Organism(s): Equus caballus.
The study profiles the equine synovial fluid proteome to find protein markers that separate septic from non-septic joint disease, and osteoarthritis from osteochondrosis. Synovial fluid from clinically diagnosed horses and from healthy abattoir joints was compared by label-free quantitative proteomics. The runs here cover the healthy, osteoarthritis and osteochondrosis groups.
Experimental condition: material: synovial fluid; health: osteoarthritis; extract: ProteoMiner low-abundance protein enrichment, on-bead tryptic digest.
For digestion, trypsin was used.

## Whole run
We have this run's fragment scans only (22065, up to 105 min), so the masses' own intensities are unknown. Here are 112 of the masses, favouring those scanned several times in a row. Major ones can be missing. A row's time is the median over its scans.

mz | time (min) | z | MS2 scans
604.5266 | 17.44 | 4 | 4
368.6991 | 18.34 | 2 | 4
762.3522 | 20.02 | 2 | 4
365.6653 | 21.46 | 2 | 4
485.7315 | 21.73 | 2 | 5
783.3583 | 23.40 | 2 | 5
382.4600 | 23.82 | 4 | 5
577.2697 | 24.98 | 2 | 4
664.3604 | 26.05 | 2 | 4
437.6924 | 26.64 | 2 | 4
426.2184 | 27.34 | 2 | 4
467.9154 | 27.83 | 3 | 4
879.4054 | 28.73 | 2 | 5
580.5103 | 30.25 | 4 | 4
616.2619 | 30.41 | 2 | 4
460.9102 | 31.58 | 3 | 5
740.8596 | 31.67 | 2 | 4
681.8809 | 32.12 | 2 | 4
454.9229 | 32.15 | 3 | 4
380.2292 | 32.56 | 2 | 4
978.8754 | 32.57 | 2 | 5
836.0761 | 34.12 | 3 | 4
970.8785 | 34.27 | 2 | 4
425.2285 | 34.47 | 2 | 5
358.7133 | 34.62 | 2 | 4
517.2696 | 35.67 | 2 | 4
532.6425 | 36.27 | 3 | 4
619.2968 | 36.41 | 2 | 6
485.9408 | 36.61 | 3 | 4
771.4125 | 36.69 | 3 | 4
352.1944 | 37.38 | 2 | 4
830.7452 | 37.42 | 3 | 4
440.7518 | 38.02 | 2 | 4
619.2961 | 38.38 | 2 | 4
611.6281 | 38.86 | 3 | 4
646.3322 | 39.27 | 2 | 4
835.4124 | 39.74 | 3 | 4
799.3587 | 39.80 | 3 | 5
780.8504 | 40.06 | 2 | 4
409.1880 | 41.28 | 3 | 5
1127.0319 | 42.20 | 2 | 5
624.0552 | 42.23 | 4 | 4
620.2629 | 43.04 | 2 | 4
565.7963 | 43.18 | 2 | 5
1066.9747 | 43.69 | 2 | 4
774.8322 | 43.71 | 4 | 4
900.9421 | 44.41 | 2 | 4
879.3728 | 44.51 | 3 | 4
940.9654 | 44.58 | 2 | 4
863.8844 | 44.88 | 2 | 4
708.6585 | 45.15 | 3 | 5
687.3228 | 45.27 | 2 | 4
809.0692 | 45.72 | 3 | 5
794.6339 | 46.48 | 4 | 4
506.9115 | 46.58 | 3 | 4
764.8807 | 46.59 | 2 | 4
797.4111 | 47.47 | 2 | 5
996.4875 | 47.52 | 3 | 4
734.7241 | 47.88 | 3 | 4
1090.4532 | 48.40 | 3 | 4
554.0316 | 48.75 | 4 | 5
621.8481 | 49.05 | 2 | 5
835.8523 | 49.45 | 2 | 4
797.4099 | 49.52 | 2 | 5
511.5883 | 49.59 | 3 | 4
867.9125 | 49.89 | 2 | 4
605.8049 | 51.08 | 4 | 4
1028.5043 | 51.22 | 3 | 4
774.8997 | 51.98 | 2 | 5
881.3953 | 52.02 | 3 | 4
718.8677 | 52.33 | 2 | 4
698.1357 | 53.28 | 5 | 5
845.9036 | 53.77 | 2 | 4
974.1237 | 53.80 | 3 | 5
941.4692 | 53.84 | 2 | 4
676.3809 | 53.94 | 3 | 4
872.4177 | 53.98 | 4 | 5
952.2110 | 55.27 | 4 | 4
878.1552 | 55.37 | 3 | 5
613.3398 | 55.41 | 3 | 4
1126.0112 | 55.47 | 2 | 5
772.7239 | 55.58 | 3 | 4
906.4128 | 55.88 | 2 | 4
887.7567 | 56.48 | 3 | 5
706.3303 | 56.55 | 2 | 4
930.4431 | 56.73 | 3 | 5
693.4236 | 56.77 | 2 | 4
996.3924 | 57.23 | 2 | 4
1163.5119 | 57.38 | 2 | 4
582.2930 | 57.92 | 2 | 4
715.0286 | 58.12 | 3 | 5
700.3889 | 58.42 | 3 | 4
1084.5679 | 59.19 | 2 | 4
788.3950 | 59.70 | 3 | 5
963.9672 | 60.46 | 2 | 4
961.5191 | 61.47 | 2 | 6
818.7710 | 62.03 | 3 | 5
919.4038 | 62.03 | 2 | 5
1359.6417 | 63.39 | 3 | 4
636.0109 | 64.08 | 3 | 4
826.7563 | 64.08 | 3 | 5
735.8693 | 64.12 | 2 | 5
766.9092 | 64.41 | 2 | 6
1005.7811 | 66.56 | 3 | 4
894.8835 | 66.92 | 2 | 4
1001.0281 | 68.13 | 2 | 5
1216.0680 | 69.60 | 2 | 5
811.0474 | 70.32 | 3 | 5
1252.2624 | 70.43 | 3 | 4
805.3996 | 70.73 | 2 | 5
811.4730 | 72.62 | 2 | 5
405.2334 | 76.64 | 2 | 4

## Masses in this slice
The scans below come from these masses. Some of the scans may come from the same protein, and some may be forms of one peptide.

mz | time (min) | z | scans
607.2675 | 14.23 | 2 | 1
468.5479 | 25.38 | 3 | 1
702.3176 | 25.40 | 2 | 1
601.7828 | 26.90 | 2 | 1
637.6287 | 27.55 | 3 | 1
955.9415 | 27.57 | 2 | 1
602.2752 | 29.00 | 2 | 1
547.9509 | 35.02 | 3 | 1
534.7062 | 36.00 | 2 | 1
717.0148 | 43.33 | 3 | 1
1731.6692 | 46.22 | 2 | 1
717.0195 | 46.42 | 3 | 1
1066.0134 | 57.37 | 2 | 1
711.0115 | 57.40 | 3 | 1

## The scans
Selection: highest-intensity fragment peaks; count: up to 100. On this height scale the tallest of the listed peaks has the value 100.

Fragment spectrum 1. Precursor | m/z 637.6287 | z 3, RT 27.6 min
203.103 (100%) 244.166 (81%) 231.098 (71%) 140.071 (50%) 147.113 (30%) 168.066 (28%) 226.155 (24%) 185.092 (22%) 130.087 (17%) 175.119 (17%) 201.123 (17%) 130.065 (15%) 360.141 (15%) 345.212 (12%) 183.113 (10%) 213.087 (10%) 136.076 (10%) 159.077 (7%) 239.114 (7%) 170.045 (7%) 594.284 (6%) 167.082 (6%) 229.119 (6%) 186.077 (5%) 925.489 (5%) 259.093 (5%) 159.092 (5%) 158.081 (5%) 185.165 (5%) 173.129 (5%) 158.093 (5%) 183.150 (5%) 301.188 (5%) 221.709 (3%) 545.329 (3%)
Fragment assignments:
y1 +K	147.113
y2 +P	244.166
y3 +T	345.212
y5 +SL	545.329
y8 +HGW	925.489
b2 +TE	231.098
b3 +E	360.141
y1-NH3	130.087
y2-H2O	226.155
b2-H2O	213.087
a2	203.103
int(SL-CO)	173.129
int(SL-H2O)	183.113
int(SL)	201.123
int(EV)	229.119
int(HT)	239.114
int(EE)	259.093
immonium W	159.092
Suggested sequence: TEEVEC(cam)HTHGWSLTPK, probability 90%
Source protein: Coagulation factor XIII B chain (F13B, A0A9L0S2P1)

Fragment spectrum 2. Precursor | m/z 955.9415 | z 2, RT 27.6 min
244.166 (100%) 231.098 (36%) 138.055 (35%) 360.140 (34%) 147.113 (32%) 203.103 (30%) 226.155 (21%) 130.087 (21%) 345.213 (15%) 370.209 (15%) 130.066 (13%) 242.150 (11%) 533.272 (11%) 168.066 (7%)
The same neutral mass as scan 1, at another charge and at about the same time. Shared peaks include that scan's b2, b3, y1, y2 and y3.
Fragment assignments:
y1 +K	147.113
y2 +P	244.166
y3 +T	345.213
b2 +TE	231.098
b3 +E	360.140
y1-NH3	130.087
y2-H2O	226.155
a2	203.103
Suggested sequence: TEEVEC(cam)HTHGWSLTPK, probability 90%
Source protein: Coagulation factor XIII B chain (F13B, A0A9L0S2P1)

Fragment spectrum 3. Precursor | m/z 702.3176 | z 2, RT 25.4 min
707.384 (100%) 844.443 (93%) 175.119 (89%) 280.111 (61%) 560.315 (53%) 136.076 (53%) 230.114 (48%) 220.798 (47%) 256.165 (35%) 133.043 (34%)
Fragment assignments:
y1 +R	175.119
y5	560.315
y6 +F	707.384
y7 +H	844.443
a1	133.043
a2	280.111
Suggested sequence: C(cam)FDHHFLQGSR, probability 90%
Source protein: Coagulation factor XIII B chain (F13B, A0A9L0S2P1)

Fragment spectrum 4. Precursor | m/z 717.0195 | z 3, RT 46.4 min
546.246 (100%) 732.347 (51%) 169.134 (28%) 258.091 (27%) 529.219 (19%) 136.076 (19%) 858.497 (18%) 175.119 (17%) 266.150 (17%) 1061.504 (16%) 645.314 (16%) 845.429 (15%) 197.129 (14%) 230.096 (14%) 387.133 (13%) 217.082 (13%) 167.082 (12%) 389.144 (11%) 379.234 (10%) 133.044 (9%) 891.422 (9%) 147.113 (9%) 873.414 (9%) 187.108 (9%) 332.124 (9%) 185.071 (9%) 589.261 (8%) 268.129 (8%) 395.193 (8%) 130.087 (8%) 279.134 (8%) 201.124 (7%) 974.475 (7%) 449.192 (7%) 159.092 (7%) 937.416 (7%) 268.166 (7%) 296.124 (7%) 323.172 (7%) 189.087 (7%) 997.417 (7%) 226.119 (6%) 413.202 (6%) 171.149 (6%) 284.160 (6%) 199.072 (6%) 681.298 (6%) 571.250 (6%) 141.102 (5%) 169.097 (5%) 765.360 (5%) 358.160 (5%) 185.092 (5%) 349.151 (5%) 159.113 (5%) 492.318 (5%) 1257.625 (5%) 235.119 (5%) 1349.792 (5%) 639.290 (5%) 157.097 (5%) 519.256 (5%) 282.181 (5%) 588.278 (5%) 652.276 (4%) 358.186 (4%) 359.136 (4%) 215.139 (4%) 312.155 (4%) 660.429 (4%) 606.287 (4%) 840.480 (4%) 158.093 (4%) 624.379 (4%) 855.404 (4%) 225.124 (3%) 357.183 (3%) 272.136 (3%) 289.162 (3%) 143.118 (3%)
Fragment assignments:
y1 +R	175.119
y2 +N	289.162
y3 +C(cam)	449.192
y4 +P	546.246
y5 +V	645.314
y6 +S	732.347
y7 +L	845.429
y8 +E	974.475
y9 +S	1061.504
y11 +PV	1257.625
b3 +QGY	349.151
b5 +GL	519.256
b6 +S	606.287
b9 +PST	891.422
y2-NH3	272.136
y4-NH3	529.219
y6-NH3²⁺	358.160
b3-NH3	332.124
b4-NH3	389.144
b6-H2O	588.278
b6-NH3	589.261
b9-H2O	873.414
a2	158.093
int(SP-CO)	157.097
int(VS-CO)	159.113
int(SP-H2O)	167.082
int(VS-H2O)	169.097
int(PV-CO)	169.134
int(SP)	185.092
int(VS)	187.108
int(ST)	189.087
int(PV)	197.129
int(SE-H2O)	199.072
int(LS)	201.124
int(SE)	217.082
int(PC(cam)-CO)	230.096
int(PC(cam))	258.091
int(PVS-H2O)	266.150
int(PVS)	284.160
int(PVSE)	413.202
immonium C(cam)	133.044
immonium Y	136.076
Suggested sequence: QGYGLSPSTPVSELSVPC(cam)NR with an M+1 precursor, probability 99%
Source protein: Coagulation factor XIII B chain (F13B, A0A9L0S2P1)

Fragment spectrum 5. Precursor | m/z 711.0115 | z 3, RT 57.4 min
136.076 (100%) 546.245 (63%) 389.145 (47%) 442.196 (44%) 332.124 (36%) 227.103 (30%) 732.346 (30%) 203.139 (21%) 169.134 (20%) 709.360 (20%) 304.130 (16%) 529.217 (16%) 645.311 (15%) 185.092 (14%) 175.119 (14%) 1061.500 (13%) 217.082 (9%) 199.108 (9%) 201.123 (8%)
Fragment assignments:
y1 +R	175.119
y4 +PC(cam)N	546.245
y5 +V	645.311
y6 +S	732.346
y9 +SEL	1061.500
b3 +(pyro)-QGY	332.124
b4 +G	389.145
y4-NH3	529.217
a3	304.130
int(SP)	185.092
int(TP)	199.108
int(LS)	201.123
int(SE)	217.082
immonium Y	136.076
Suggested sequence: (pyro)-QGYGLSPSTPVSELSVPC(cam)NR, probability 90%
Source protein: Coagulation factor XIII B chain (F13B, A0A9L0S2P1)

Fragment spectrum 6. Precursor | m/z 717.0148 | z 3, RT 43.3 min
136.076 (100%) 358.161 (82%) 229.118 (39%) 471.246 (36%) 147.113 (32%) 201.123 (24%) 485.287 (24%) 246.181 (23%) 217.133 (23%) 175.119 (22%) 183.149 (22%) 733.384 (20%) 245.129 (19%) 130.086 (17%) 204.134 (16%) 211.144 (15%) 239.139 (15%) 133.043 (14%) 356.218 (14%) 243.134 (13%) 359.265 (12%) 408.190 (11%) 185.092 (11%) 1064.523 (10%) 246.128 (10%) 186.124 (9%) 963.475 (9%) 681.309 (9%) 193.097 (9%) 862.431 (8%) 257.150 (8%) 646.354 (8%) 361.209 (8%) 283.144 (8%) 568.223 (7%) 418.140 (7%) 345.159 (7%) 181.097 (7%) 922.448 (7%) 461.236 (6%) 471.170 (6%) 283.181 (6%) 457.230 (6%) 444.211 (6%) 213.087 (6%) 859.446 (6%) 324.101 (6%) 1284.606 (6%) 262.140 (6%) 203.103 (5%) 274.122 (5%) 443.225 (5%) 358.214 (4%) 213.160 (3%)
Fragment assignments:
y1 +K	147.113
y2 +G	204.134
y4 +QE	461.236
y6 +GK	646.354
y7 +S	733.384
y8 +E	862.431
y9 +T	963.475
y10 +T	1064.523
y12 +GY	1284.606
b2 +LP	211.144
b3 +F	358.214
b5 +YC(cam)	681.309
b8 +LAG	922.448
y1-NH3	130.086
y2-H2O	186.124
y4-H2O	443.225
y4-NH3	444.211
a2	183.149
int(C(cam)LA)	345.159
int(PFY)	408.190
int(FYC(cam))	471.170
int(PFYC(cam))	568.223
immonium C(cam)	133.043
immonium Y	136.076
Suggested sequence: LPFYC(cam)LAGYTTESGKQEGK, probability 99%
Source protein: Coagulation factor XIII B chain (F13B, A0A9L0S2P1)

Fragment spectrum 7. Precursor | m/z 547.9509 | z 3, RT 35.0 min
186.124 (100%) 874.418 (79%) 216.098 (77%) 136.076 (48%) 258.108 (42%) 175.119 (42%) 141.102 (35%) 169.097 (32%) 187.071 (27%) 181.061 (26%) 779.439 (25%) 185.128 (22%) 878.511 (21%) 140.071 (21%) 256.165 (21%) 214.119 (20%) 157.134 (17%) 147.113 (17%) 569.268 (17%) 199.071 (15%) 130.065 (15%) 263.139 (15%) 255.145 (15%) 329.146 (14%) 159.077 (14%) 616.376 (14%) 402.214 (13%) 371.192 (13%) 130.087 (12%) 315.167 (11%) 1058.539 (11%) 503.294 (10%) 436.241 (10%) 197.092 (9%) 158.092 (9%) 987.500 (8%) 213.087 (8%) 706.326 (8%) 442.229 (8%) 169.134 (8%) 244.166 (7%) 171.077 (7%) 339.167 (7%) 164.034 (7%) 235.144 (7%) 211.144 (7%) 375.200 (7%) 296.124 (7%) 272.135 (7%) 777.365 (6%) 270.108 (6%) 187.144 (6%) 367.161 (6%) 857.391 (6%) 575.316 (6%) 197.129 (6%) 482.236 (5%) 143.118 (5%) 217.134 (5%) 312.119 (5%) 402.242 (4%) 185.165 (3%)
Fragment assignments:
y1 +R	175.119
y4 +YSG	482.236
y5 +S	569.268
y6 +H	706.326
y7 +A	777.365
y8 +P	874.418
y9 +L	987.500
y10 +A	1058.539
b2 +NV	214.119
b3 +D	329.146
y1-NH3	158.092
y8-NH3	857.391
b2-NH3	197.092
b3-NH3	312.119
a2	186.124
int(AAL)	256.165
int(DAA)	258.108
int(DAAL)	371.192
immonium Y	136.076
Suggested sequence: NVDAALALPAHSYSGR, probability 99%
Source protein: Vitronectin (VTN, F6V881)

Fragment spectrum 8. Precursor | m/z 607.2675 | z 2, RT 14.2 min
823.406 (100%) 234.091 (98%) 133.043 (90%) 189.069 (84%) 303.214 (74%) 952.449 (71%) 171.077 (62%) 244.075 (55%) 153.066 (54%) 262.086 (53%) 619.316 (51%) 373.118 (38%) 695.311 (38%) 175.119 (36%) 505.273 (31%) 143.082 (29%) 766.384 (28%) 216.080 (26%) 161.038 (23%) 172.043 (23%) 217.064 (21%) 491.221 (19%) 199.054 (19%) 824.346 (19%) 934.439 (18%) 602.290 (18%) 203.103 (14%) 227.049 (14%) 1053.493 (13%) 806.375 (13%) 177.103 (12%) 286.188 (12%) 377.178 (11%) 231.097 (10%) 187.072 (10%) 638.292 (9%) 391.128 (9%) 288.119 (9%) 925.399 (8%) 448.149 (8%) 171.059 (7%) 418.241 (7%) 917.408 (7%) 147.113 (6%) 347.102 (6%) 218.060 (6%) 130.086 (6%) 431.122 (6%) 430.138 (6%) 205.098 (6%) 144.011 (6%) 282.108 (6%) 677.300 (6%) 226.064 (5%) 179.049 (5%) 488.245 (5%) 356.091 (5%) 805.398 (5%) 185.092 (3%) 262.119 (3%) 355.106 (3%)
Fragment assignments:
y1 +K	147.113
y2 +R	303.214
y3 +D	418.241
y4 +S	505.273
y5 +N	619.316
y6 +F	766.384
y7 +G	823.406
y8 +E	952.449
y9 +T	1053.493
b2 +C(cam)T	262.086
b3 +E	391.128
b4 +G	448.149
y1-NH3	130.086
y2-NH3	286.188
y4-NH3	488.245
y5-NH3	602.290
y7-H2O	805.398
y7-NH3	806.375
y8-H2O	934.439
b2-H2O	244.075
b3-H2O	373.118
b4-H2O	430.138
a1	133.043
a2	234.091
int(GF-CO)	177.103
int(EG)	187.072
int(TE-CO)	203.103
int(GF)	205.098
int(TE)	231.097
int(FN)	262.119
int(TEG)	288.119
Suggested sequence: C(cam)TEGFNSDRK, probability 99%
Source protein: Vitronectin (VTN, F6V881)

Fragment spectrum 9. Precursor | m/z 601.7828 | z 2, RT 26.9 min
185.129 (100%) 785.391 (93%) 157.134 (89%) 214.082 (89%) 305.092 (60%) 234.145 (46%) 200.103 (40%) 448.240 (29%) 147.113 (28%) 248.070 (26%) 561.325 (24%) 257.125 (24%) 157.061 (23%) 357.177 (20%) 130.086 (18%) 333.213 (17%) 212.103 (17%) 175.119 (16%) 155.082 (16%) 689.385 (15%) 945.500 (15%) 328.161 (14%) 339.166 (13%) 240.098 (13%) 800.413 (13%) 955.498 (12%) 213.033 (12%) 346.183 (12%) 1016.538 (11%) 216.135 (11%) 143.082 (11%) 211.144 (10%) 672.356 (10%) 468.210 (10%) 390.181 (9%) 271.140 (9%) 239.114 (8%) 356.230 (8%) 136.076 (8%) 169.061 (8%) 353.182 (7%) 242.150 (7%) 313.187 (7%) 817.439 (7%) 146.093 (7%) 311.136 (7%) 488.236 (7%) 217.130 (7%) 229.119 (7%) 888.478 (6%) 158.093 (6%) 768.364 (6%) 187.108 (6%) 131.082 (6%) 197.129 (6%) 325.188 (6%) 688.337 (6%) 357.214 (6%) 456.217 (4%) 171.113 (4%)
Fragment assignments:
y1 +R	175.119
y3 +NG	346.183
y6 +NVE	688.337
y7 +P	785.391
y9 +GL	955.498
b2 +SC(cam)	248.070
b3 +G	305.092
y1-NH3	158.093
y7-NH3	768.364
int(LPN)	325.188
Suggested sequence: SC(cam)GLPNVENGR, probability 99%
Source protein: Coagulation factor XIII B chain (F13B, A0A9L0S2P1)
Likely also present: LAAGAQQIDVSK (2+, m/z 600.83): y1 147.113, b2 185.129, y2 234.145, b4 313.187, y3 333.213, y4 448.240, y5 561.325, y6 689.385, y7 817.439, y8 888.478, y9 945.500, y10 1016.538

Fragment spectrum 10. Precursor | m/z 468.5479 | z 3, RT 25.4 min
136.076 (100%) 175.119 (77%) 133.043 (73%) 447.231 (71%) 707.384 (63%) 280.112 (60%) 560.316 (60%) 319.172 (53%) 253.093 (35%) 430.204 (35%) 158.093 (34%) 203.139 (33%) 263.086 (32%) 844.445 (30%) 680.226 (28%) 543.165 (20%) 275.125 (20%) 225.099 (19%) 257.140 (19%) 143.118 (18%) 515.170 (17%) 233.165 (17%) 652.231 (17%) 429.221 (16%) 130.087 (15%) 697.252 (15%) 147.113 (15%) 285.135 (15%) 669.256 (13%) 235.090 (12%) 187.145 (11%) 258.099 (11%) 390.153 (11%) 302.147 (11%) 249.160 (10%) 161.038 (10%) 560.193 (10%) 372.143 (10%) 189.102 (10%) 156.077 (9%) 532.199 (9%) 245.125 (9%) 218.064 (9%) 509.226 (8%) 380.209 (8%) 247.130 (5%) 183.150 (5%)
The same neutral mass as scan 3, at another charge and at about the same time. The peaks in common include that scan's y1, y5, y6 and y7.
Fragment assignments:
y1 +R	175.119
y3 +GS	319.172
y4 +Q	447.231
y5 +L	560.316
y6 +F	707.384
y7 +H	844.445
b4	560.193
b5 +H	697.252
y1-NH3	158.093
y2-NH3	245.125
y3-NH3	302.147
y4-H2O	429.221
y4-NH3	430.204
a1	133.043
a2	280.112
a4	532.199
a5	669.256
int(DH-CO)	225.099
int(HH-CO)	247.130
int(DH)	253.093
int(HF-CO)	257.140
int(HH)	275.125
int(HF)	285.135
int(DHH)	390.153
Suggested sequence: C(cam)FDHHFLQGSR, probability 99%
Source protein: Coagulation factor XIII B chain (F13B, A0A9L0S2P1)

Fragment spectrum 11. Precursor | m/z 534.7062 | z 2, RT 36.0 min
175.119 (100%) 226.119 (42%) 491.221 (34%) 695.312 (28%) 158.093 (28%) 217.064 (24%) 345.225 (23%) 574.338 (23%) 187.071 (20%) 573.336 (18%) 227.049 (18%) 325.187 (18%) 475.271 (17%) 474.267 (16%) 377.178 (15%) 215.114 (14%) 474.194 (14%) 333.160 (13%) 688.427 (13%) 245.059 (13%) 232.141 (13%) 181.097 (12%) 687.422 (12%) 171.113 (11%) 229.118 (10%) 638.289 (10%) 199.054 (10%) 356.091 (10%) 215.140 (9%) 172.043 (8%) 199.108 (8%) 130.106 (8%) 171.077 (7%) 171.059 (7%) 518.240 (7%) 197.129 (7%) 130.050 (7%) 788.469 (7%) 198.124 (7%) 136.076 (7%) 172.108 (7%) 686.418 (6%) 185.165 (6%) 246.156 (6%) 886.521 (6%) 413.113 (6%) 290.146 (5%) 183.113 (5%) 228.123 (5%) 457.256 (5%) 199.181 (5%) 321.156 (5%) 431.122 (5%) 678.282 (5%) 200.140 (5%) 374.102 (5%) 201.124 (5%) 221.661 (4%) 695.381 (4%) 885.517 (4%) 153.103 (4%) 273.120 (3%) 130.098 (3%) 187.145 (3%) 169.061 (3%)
Fragment assignments:
y1 +R	175.119
y2 +D	290.146
y3 +S	377.178
y4 +N	491.221
y5 +F	638.289
y6 +G	695.312
b2 +C(pyrocam)T	245.059
b3 +E	374.102
b4 +G	431.122
y1-NH3	158.093
y2-NH3	273.120
y4-NH3	474.194
y6-NH3	678.282
b2-H2O	227.049
b3-H2O	356.091
b4-H2O	413.113
a2	217.064
int(EG-H2O)	169.061
int(EG)	187.071
Suggested sequence: C(pyrocam)TEGFNSDR, probability 75%
Source protein: Vitronectin (VTN, F6V881), if the peptide is right

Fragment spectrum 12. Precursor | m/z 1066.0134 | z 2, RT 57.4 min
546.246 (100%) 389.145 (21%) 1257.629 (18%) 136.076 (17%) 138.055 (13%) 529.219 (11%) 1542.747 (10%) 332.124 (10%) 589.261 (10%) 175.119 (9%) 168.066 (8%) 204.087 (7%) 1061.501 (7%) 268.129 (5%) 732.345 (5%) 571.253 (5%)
Same neutral mass as scan 5, at another charge and at about the same time. The peaks in common include scan 5's b3, b4, y1, y4, y6 and y9.
Fragment assignments:
y1 +R	175.119
y4 +PC(cam)N	546.246
y6 +SV	732.345
y9 +SEL	1061.501
y11 +PV	1257.629
y14 +PST	1542.747
b3 +(pyro)-QGY	332.124
b4 +G	389.145
b6 +LS	589.261
y4-NH3	529.219
b6-H2O	571.253
immonium Y	136.076
Suggested sequence: (pyro)-QGYGLSPSTPVSELSVPC(cam)NR, probability 90%
Source protein: Coagulation factor XIII B chain (F13B, A0A9L0S2P1)

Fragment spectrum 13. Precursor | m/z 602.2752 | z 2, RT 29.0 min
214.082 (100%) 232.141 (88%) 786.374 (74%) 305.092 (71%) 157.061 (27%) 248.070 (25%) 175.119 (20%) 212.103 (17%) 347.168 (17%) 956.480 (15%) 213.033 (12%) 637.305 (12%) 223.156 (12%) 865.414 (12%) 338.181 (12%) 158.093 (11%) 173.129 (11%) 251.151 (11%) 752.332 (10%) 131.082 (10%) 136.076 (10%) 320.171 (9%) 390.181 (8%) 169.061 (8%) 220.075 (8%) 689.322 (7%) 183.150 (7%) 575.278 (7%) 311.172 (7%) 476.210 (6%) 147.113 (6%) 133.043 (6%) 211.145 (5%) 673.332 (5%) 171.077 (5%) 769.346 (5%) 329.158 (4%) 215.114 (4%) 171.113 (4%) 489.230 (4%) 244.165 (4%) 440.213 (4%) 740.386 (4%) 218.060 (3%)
Relative to scan 9, this peptide measures about 0.98 Da heavier. Recurring here: that scan's b2, b3 and y1. Moved by the same mass: scan 9's y3 to 347.168, y6 to 689.322, y7 to 786.374, y9 to 956.480.
Fragment assignments:
y1 +R	175.119
y2 +G	232.141
y3 +N(deam)	347.168
y4 +E	476.210
y5 +V	575.278
y6 +N	689.322
y7 +P	786.374
y9 +GL	956.480
b2 +SC(cam)	248.070
b3 +G	305.092
y1-NH3	158.093
y2-NH3	215.114
y3-H2O	329.158
y7-NH3	769.346
a2	220.075
int(GL)	171.113
int(LP-CO)	183.150
int(LP)	211.145
int(PN)	212.103
int(C(cam)G)	218.060
int(PNV)	311.172
int(PNVE)	440.213
immonium C(cam)	133.043
Suggested sequence: SC(cam)GLPNVEN(deam)GR, probability 99%
Source protein: Coagulation factor XIII B chain (F13B, A0A9L0S2P1)

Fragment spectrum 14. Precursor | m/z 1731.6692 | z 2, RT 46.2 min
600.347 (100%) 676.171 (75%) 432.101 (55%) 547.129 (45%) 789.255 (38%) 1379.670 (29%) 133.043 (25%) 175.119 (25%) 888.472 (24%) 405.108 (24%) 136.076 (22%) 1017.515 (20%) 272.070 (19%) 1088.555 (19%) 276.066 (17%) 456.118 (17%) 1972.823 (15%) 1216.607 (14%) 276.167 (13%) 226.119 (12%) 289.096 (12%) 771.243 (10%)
Fragment assignments:
y1 +R	175.119
y2 +T	276.167
y5 +PQV	600.347
y7 +C(cam)K	888.472
y8 +E	1017.515
y9 +A	1088.555
y10 +Q	1216.607
y11 +Y	1379.670
y16	1972.823
b2 +C(cam)Q(-nh3)	272.070
b3 +C(cam)	432.101
b4 +D	547.129
b5 +E	676.171
b6 +L	789.255
b6-H2O	771.243
a1	133.043
int(PQ)	226.119
int(C(cam)D)	276.066
int(C(cam)DE)	405.108
immonium Y	136.076
Suggested sequence: C(cam)Q(-nh3)C(cam)DELC(cam)SYYQSC(cam)C(cam)ADYQAEC(cam)KPQVTR, probability 75%
Source protein: Vitronectin (VTN, F6V881), if the peptide is right

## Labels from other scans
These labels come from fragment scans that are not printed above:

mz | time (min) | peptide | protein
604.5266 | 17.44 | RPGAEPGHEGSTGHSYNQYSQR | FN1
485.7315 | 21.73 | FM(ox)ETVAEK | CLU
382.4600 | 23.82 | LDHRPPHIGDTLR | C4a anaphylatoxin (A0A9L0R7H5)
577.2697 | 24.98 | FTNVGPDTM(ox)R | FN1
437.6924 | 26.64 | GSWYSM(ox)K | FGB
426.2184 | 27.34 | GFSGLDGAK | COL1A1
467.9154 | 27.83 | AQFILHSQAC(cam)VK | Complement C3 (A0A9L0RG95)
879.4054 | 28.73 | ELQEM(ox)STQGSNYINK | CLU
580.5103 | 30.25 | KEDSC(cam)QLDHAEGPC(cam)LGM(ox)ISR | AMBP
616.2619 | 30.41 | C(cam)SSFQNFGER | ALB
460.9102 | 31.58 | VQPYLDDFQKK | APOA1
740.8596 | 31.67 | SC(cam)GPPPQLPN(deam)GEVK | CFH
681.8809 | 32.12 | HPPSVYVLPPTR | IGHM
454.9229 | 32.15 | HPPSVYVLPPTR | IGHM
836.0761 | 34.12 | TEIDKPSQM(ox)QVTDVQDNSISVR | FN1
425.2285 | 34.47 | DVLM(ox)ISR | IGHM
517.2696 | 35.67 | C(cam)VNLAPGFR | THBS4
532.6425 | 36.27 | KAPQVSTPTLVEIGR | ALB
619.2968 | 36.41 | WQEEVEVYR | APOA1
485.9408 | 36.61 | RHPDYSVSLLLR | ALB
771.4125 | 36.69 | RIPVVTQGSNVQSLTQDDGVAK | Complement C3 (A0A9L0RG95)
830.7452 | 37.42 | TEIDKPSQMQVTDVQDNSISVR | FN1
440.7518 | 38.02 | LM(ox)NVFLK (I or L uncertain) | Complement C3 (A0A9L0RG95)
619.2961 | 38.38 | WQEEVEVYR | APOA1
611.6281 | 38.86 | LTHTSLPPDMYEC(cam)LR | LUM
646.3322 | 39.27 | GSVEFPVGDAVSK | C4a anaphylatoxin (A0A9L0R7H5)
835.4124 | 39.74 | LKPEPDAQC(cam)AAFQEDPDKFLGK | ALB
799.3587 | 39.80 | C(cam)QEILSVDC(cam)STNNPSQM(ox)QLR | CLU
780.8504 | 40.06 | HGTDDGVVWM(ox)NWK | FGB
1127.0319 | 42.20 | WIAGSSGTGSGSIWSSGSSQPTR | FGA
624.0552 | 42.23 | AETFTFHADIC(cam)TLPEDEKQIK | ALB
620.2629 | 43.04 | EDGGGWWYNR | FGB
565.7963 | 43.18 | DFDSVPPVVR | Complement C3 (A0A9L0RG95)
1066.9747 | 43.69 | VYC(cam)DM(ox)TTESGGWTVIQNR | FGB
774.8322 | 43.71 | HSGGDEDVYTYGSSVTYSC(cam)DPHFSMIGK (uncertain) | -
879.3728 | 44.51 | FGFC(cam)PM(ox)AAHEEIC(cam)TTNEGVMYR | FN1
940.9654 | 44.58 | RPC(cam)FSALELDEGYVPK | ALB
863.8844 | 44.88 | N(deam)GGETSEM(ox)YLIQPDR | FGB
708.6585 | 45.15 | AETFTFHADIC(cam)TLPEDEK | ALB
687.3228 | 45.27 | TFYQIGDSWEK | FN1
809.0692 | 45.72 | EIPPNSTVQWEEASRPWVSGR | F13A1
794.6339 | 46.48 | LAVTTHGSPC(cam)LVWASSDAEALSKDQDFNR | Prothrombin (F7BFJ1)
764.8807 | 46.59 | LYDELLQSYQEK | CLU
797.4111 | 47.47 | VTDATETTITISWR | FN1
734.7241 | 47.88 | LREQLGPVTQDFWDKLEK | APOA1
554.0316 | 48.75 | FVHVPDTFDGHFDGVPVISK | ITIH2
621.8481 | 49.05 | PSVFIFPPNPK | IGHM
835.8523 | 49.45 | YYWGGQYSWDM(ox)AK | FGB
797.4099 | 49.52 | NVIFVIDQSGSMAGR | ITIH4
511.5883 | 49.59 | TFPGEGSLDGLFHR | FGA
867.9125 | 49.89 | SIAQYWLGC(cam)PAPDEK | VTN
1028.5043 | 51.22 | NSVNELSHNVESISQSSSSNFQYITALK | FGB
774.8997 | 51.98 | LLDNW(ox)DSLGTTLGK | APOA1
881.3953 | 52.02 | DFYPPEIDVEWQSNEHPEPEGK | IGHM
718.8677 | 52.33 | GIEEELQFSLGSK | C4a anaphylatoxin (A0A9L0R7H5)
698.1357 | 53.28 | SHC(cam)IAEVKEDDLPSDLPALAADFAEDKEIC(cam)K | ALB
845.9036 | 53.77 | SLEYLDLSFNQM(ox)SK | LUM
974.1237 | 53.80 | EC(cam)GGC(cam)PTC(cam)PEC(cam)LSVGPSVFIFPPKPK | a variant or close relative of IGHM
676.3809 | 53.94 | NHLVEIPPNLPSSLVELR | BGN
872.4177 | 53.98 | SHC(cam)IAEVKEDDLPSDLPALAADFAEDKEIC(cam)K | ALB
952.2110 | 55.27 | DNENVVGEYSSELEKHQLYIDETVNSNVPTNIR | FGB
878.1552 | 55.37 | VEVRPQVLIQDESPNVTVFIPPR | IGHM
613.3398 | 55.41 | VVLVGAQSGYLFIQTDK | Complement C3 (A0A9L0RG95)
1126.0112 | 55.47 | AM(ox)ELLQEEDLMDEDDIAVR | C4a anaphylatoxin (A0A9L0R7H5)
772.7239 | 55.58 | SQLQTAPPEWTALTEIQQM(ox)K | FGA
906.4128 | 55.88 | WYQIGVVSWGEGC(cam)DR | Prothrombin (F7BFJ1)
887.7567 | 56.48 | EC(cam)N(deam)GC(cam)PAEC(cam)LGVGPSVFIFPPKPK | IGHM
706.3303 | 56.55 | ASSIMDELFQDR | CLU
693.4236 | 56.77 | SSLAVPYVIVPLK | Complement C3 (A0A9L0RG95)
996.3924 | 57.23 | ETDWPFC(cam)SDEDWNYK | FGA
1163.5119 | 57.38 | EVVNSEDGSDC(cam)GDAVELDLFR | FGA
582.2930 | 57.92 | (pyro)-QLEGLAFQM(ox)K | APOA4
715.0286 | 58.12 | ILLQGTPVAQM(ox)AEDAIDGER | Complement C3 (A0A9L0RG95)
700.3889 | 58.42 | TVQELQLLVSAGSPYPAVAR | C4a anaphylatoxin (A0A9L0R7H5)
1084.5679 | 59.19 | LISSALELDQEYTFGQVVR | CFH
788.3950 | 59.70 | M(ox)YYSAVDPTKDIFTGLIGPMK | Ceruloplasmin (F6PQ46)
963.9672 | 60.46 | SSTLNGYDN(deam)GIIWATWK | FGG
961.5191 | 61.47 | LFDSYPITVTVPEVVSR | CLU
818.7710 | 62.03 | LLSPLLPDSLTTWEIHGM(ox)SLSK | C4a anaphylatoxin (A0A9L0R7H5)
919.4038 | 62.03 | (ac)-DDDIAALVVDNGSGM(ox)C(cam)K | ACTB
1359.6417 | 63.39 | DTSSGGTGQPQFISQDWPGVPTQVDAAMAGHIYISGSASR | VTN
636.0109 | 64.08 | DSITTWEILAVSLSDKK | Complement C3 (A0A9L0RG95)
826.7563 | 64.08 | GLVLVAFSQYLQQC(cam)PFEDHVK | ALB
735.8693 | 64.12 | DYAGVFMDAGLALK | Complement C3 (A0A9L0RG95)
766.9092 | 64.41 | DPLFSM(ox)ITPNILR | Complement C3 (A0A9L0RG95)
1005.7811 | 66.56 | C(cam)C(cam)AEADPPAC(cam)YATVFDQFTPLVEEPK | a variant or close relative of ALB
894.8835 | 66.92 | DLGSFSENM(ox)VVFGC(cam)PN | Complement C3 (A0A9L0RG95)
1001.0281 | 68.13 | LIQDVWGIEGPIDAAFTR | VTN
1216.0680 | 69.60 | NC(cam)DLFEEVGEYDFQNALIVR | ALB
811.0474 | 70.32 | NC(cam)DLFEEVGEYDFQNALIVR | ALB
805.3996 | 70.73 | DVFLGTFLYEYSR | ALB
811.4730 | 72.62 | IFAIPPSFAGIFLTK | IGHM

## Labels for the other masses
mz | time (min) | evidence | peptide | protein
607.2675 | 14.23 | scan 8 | C(cam)TEGFNSDRK | VTN
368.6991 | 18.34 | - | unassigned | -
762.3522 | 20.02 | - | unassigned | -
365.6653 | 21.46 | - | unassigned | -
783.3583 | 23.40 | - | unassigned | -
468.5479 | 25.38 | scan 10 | C(cam)FDHHFLQGSR | F13B
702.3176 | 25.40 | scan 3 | C(cam)FDHHFLQGSR | F13B
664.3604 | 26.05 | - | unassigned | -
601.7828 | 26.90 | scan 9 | SC(cam)GLPNVENGR | F13B
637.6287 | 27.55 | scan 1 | TEEVEC(cam)HTHGWSLTPK | F13B
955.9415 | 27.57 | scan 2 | TEEVEC(cam)HTHGWSLTPK | F13B
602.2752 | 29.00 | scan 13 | SC(cam)GLPNVEN(deam)GR | F13B
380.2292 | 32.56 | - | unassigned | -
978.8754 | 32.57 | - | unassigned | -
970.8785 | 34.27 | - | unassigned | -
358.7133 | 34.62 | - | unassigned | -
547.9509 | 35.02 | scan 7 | NVDAALALPAHSYSGR | VTN
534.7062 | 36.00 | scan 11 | C(pyrocam)TEGFNSDR (uncertain) | VTN, if the peptide is right
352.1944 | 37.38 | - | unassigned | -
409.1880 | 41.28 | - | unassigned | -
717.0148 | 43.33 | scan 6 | LPFYC(cam)LAGYTTESGKQEGK | F13B
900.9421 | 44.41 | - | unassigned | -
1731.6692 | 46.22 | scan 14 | C(cam)Q(-nh3)C(cam)DELC(cam)SYYQSC(cam)C(cam)ADYQAEC(cam)KPQVTR (uncertain) | VTN, if the peptide is right
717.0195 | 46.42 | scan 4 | QGYGLSPSTPVSELSVPC(cam)NR with an M+1 precursor | F13B
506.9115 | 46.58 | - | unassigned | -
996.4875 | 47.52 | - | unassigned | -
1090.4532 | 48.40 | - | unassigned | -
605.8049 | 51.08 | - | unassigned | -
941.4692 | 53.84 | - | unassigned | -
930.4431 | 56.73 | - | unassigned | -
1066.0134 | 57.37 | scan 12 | (pyro)-QGYGLSPSTPVSELSVPC(cam)NR | F13B
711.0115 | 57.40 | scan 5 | (pyro)-QGYGLSPSTPVSELSVPC(cam)NR | F13B
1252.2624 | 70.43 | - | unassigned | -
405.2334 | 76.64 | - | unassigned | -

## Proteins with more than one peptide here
- Scans 1, 2, 3, 4, 5, 6, 9, 10, 12 and 13: 5 peptides of Coagulation factor XIII B chain (F13B, A0A9L0S2P1). These scans cover residues 78-88, 109-127, 246-261, 543-562 and 608-618 of its 727 residues.
- Scans 7 and 8: 2 peptides of Vitronectin (VTN, F6V881). These scans cover residues 28-37 and 257-272 of its 485 residues. Scans 11 and 14 may belong here too.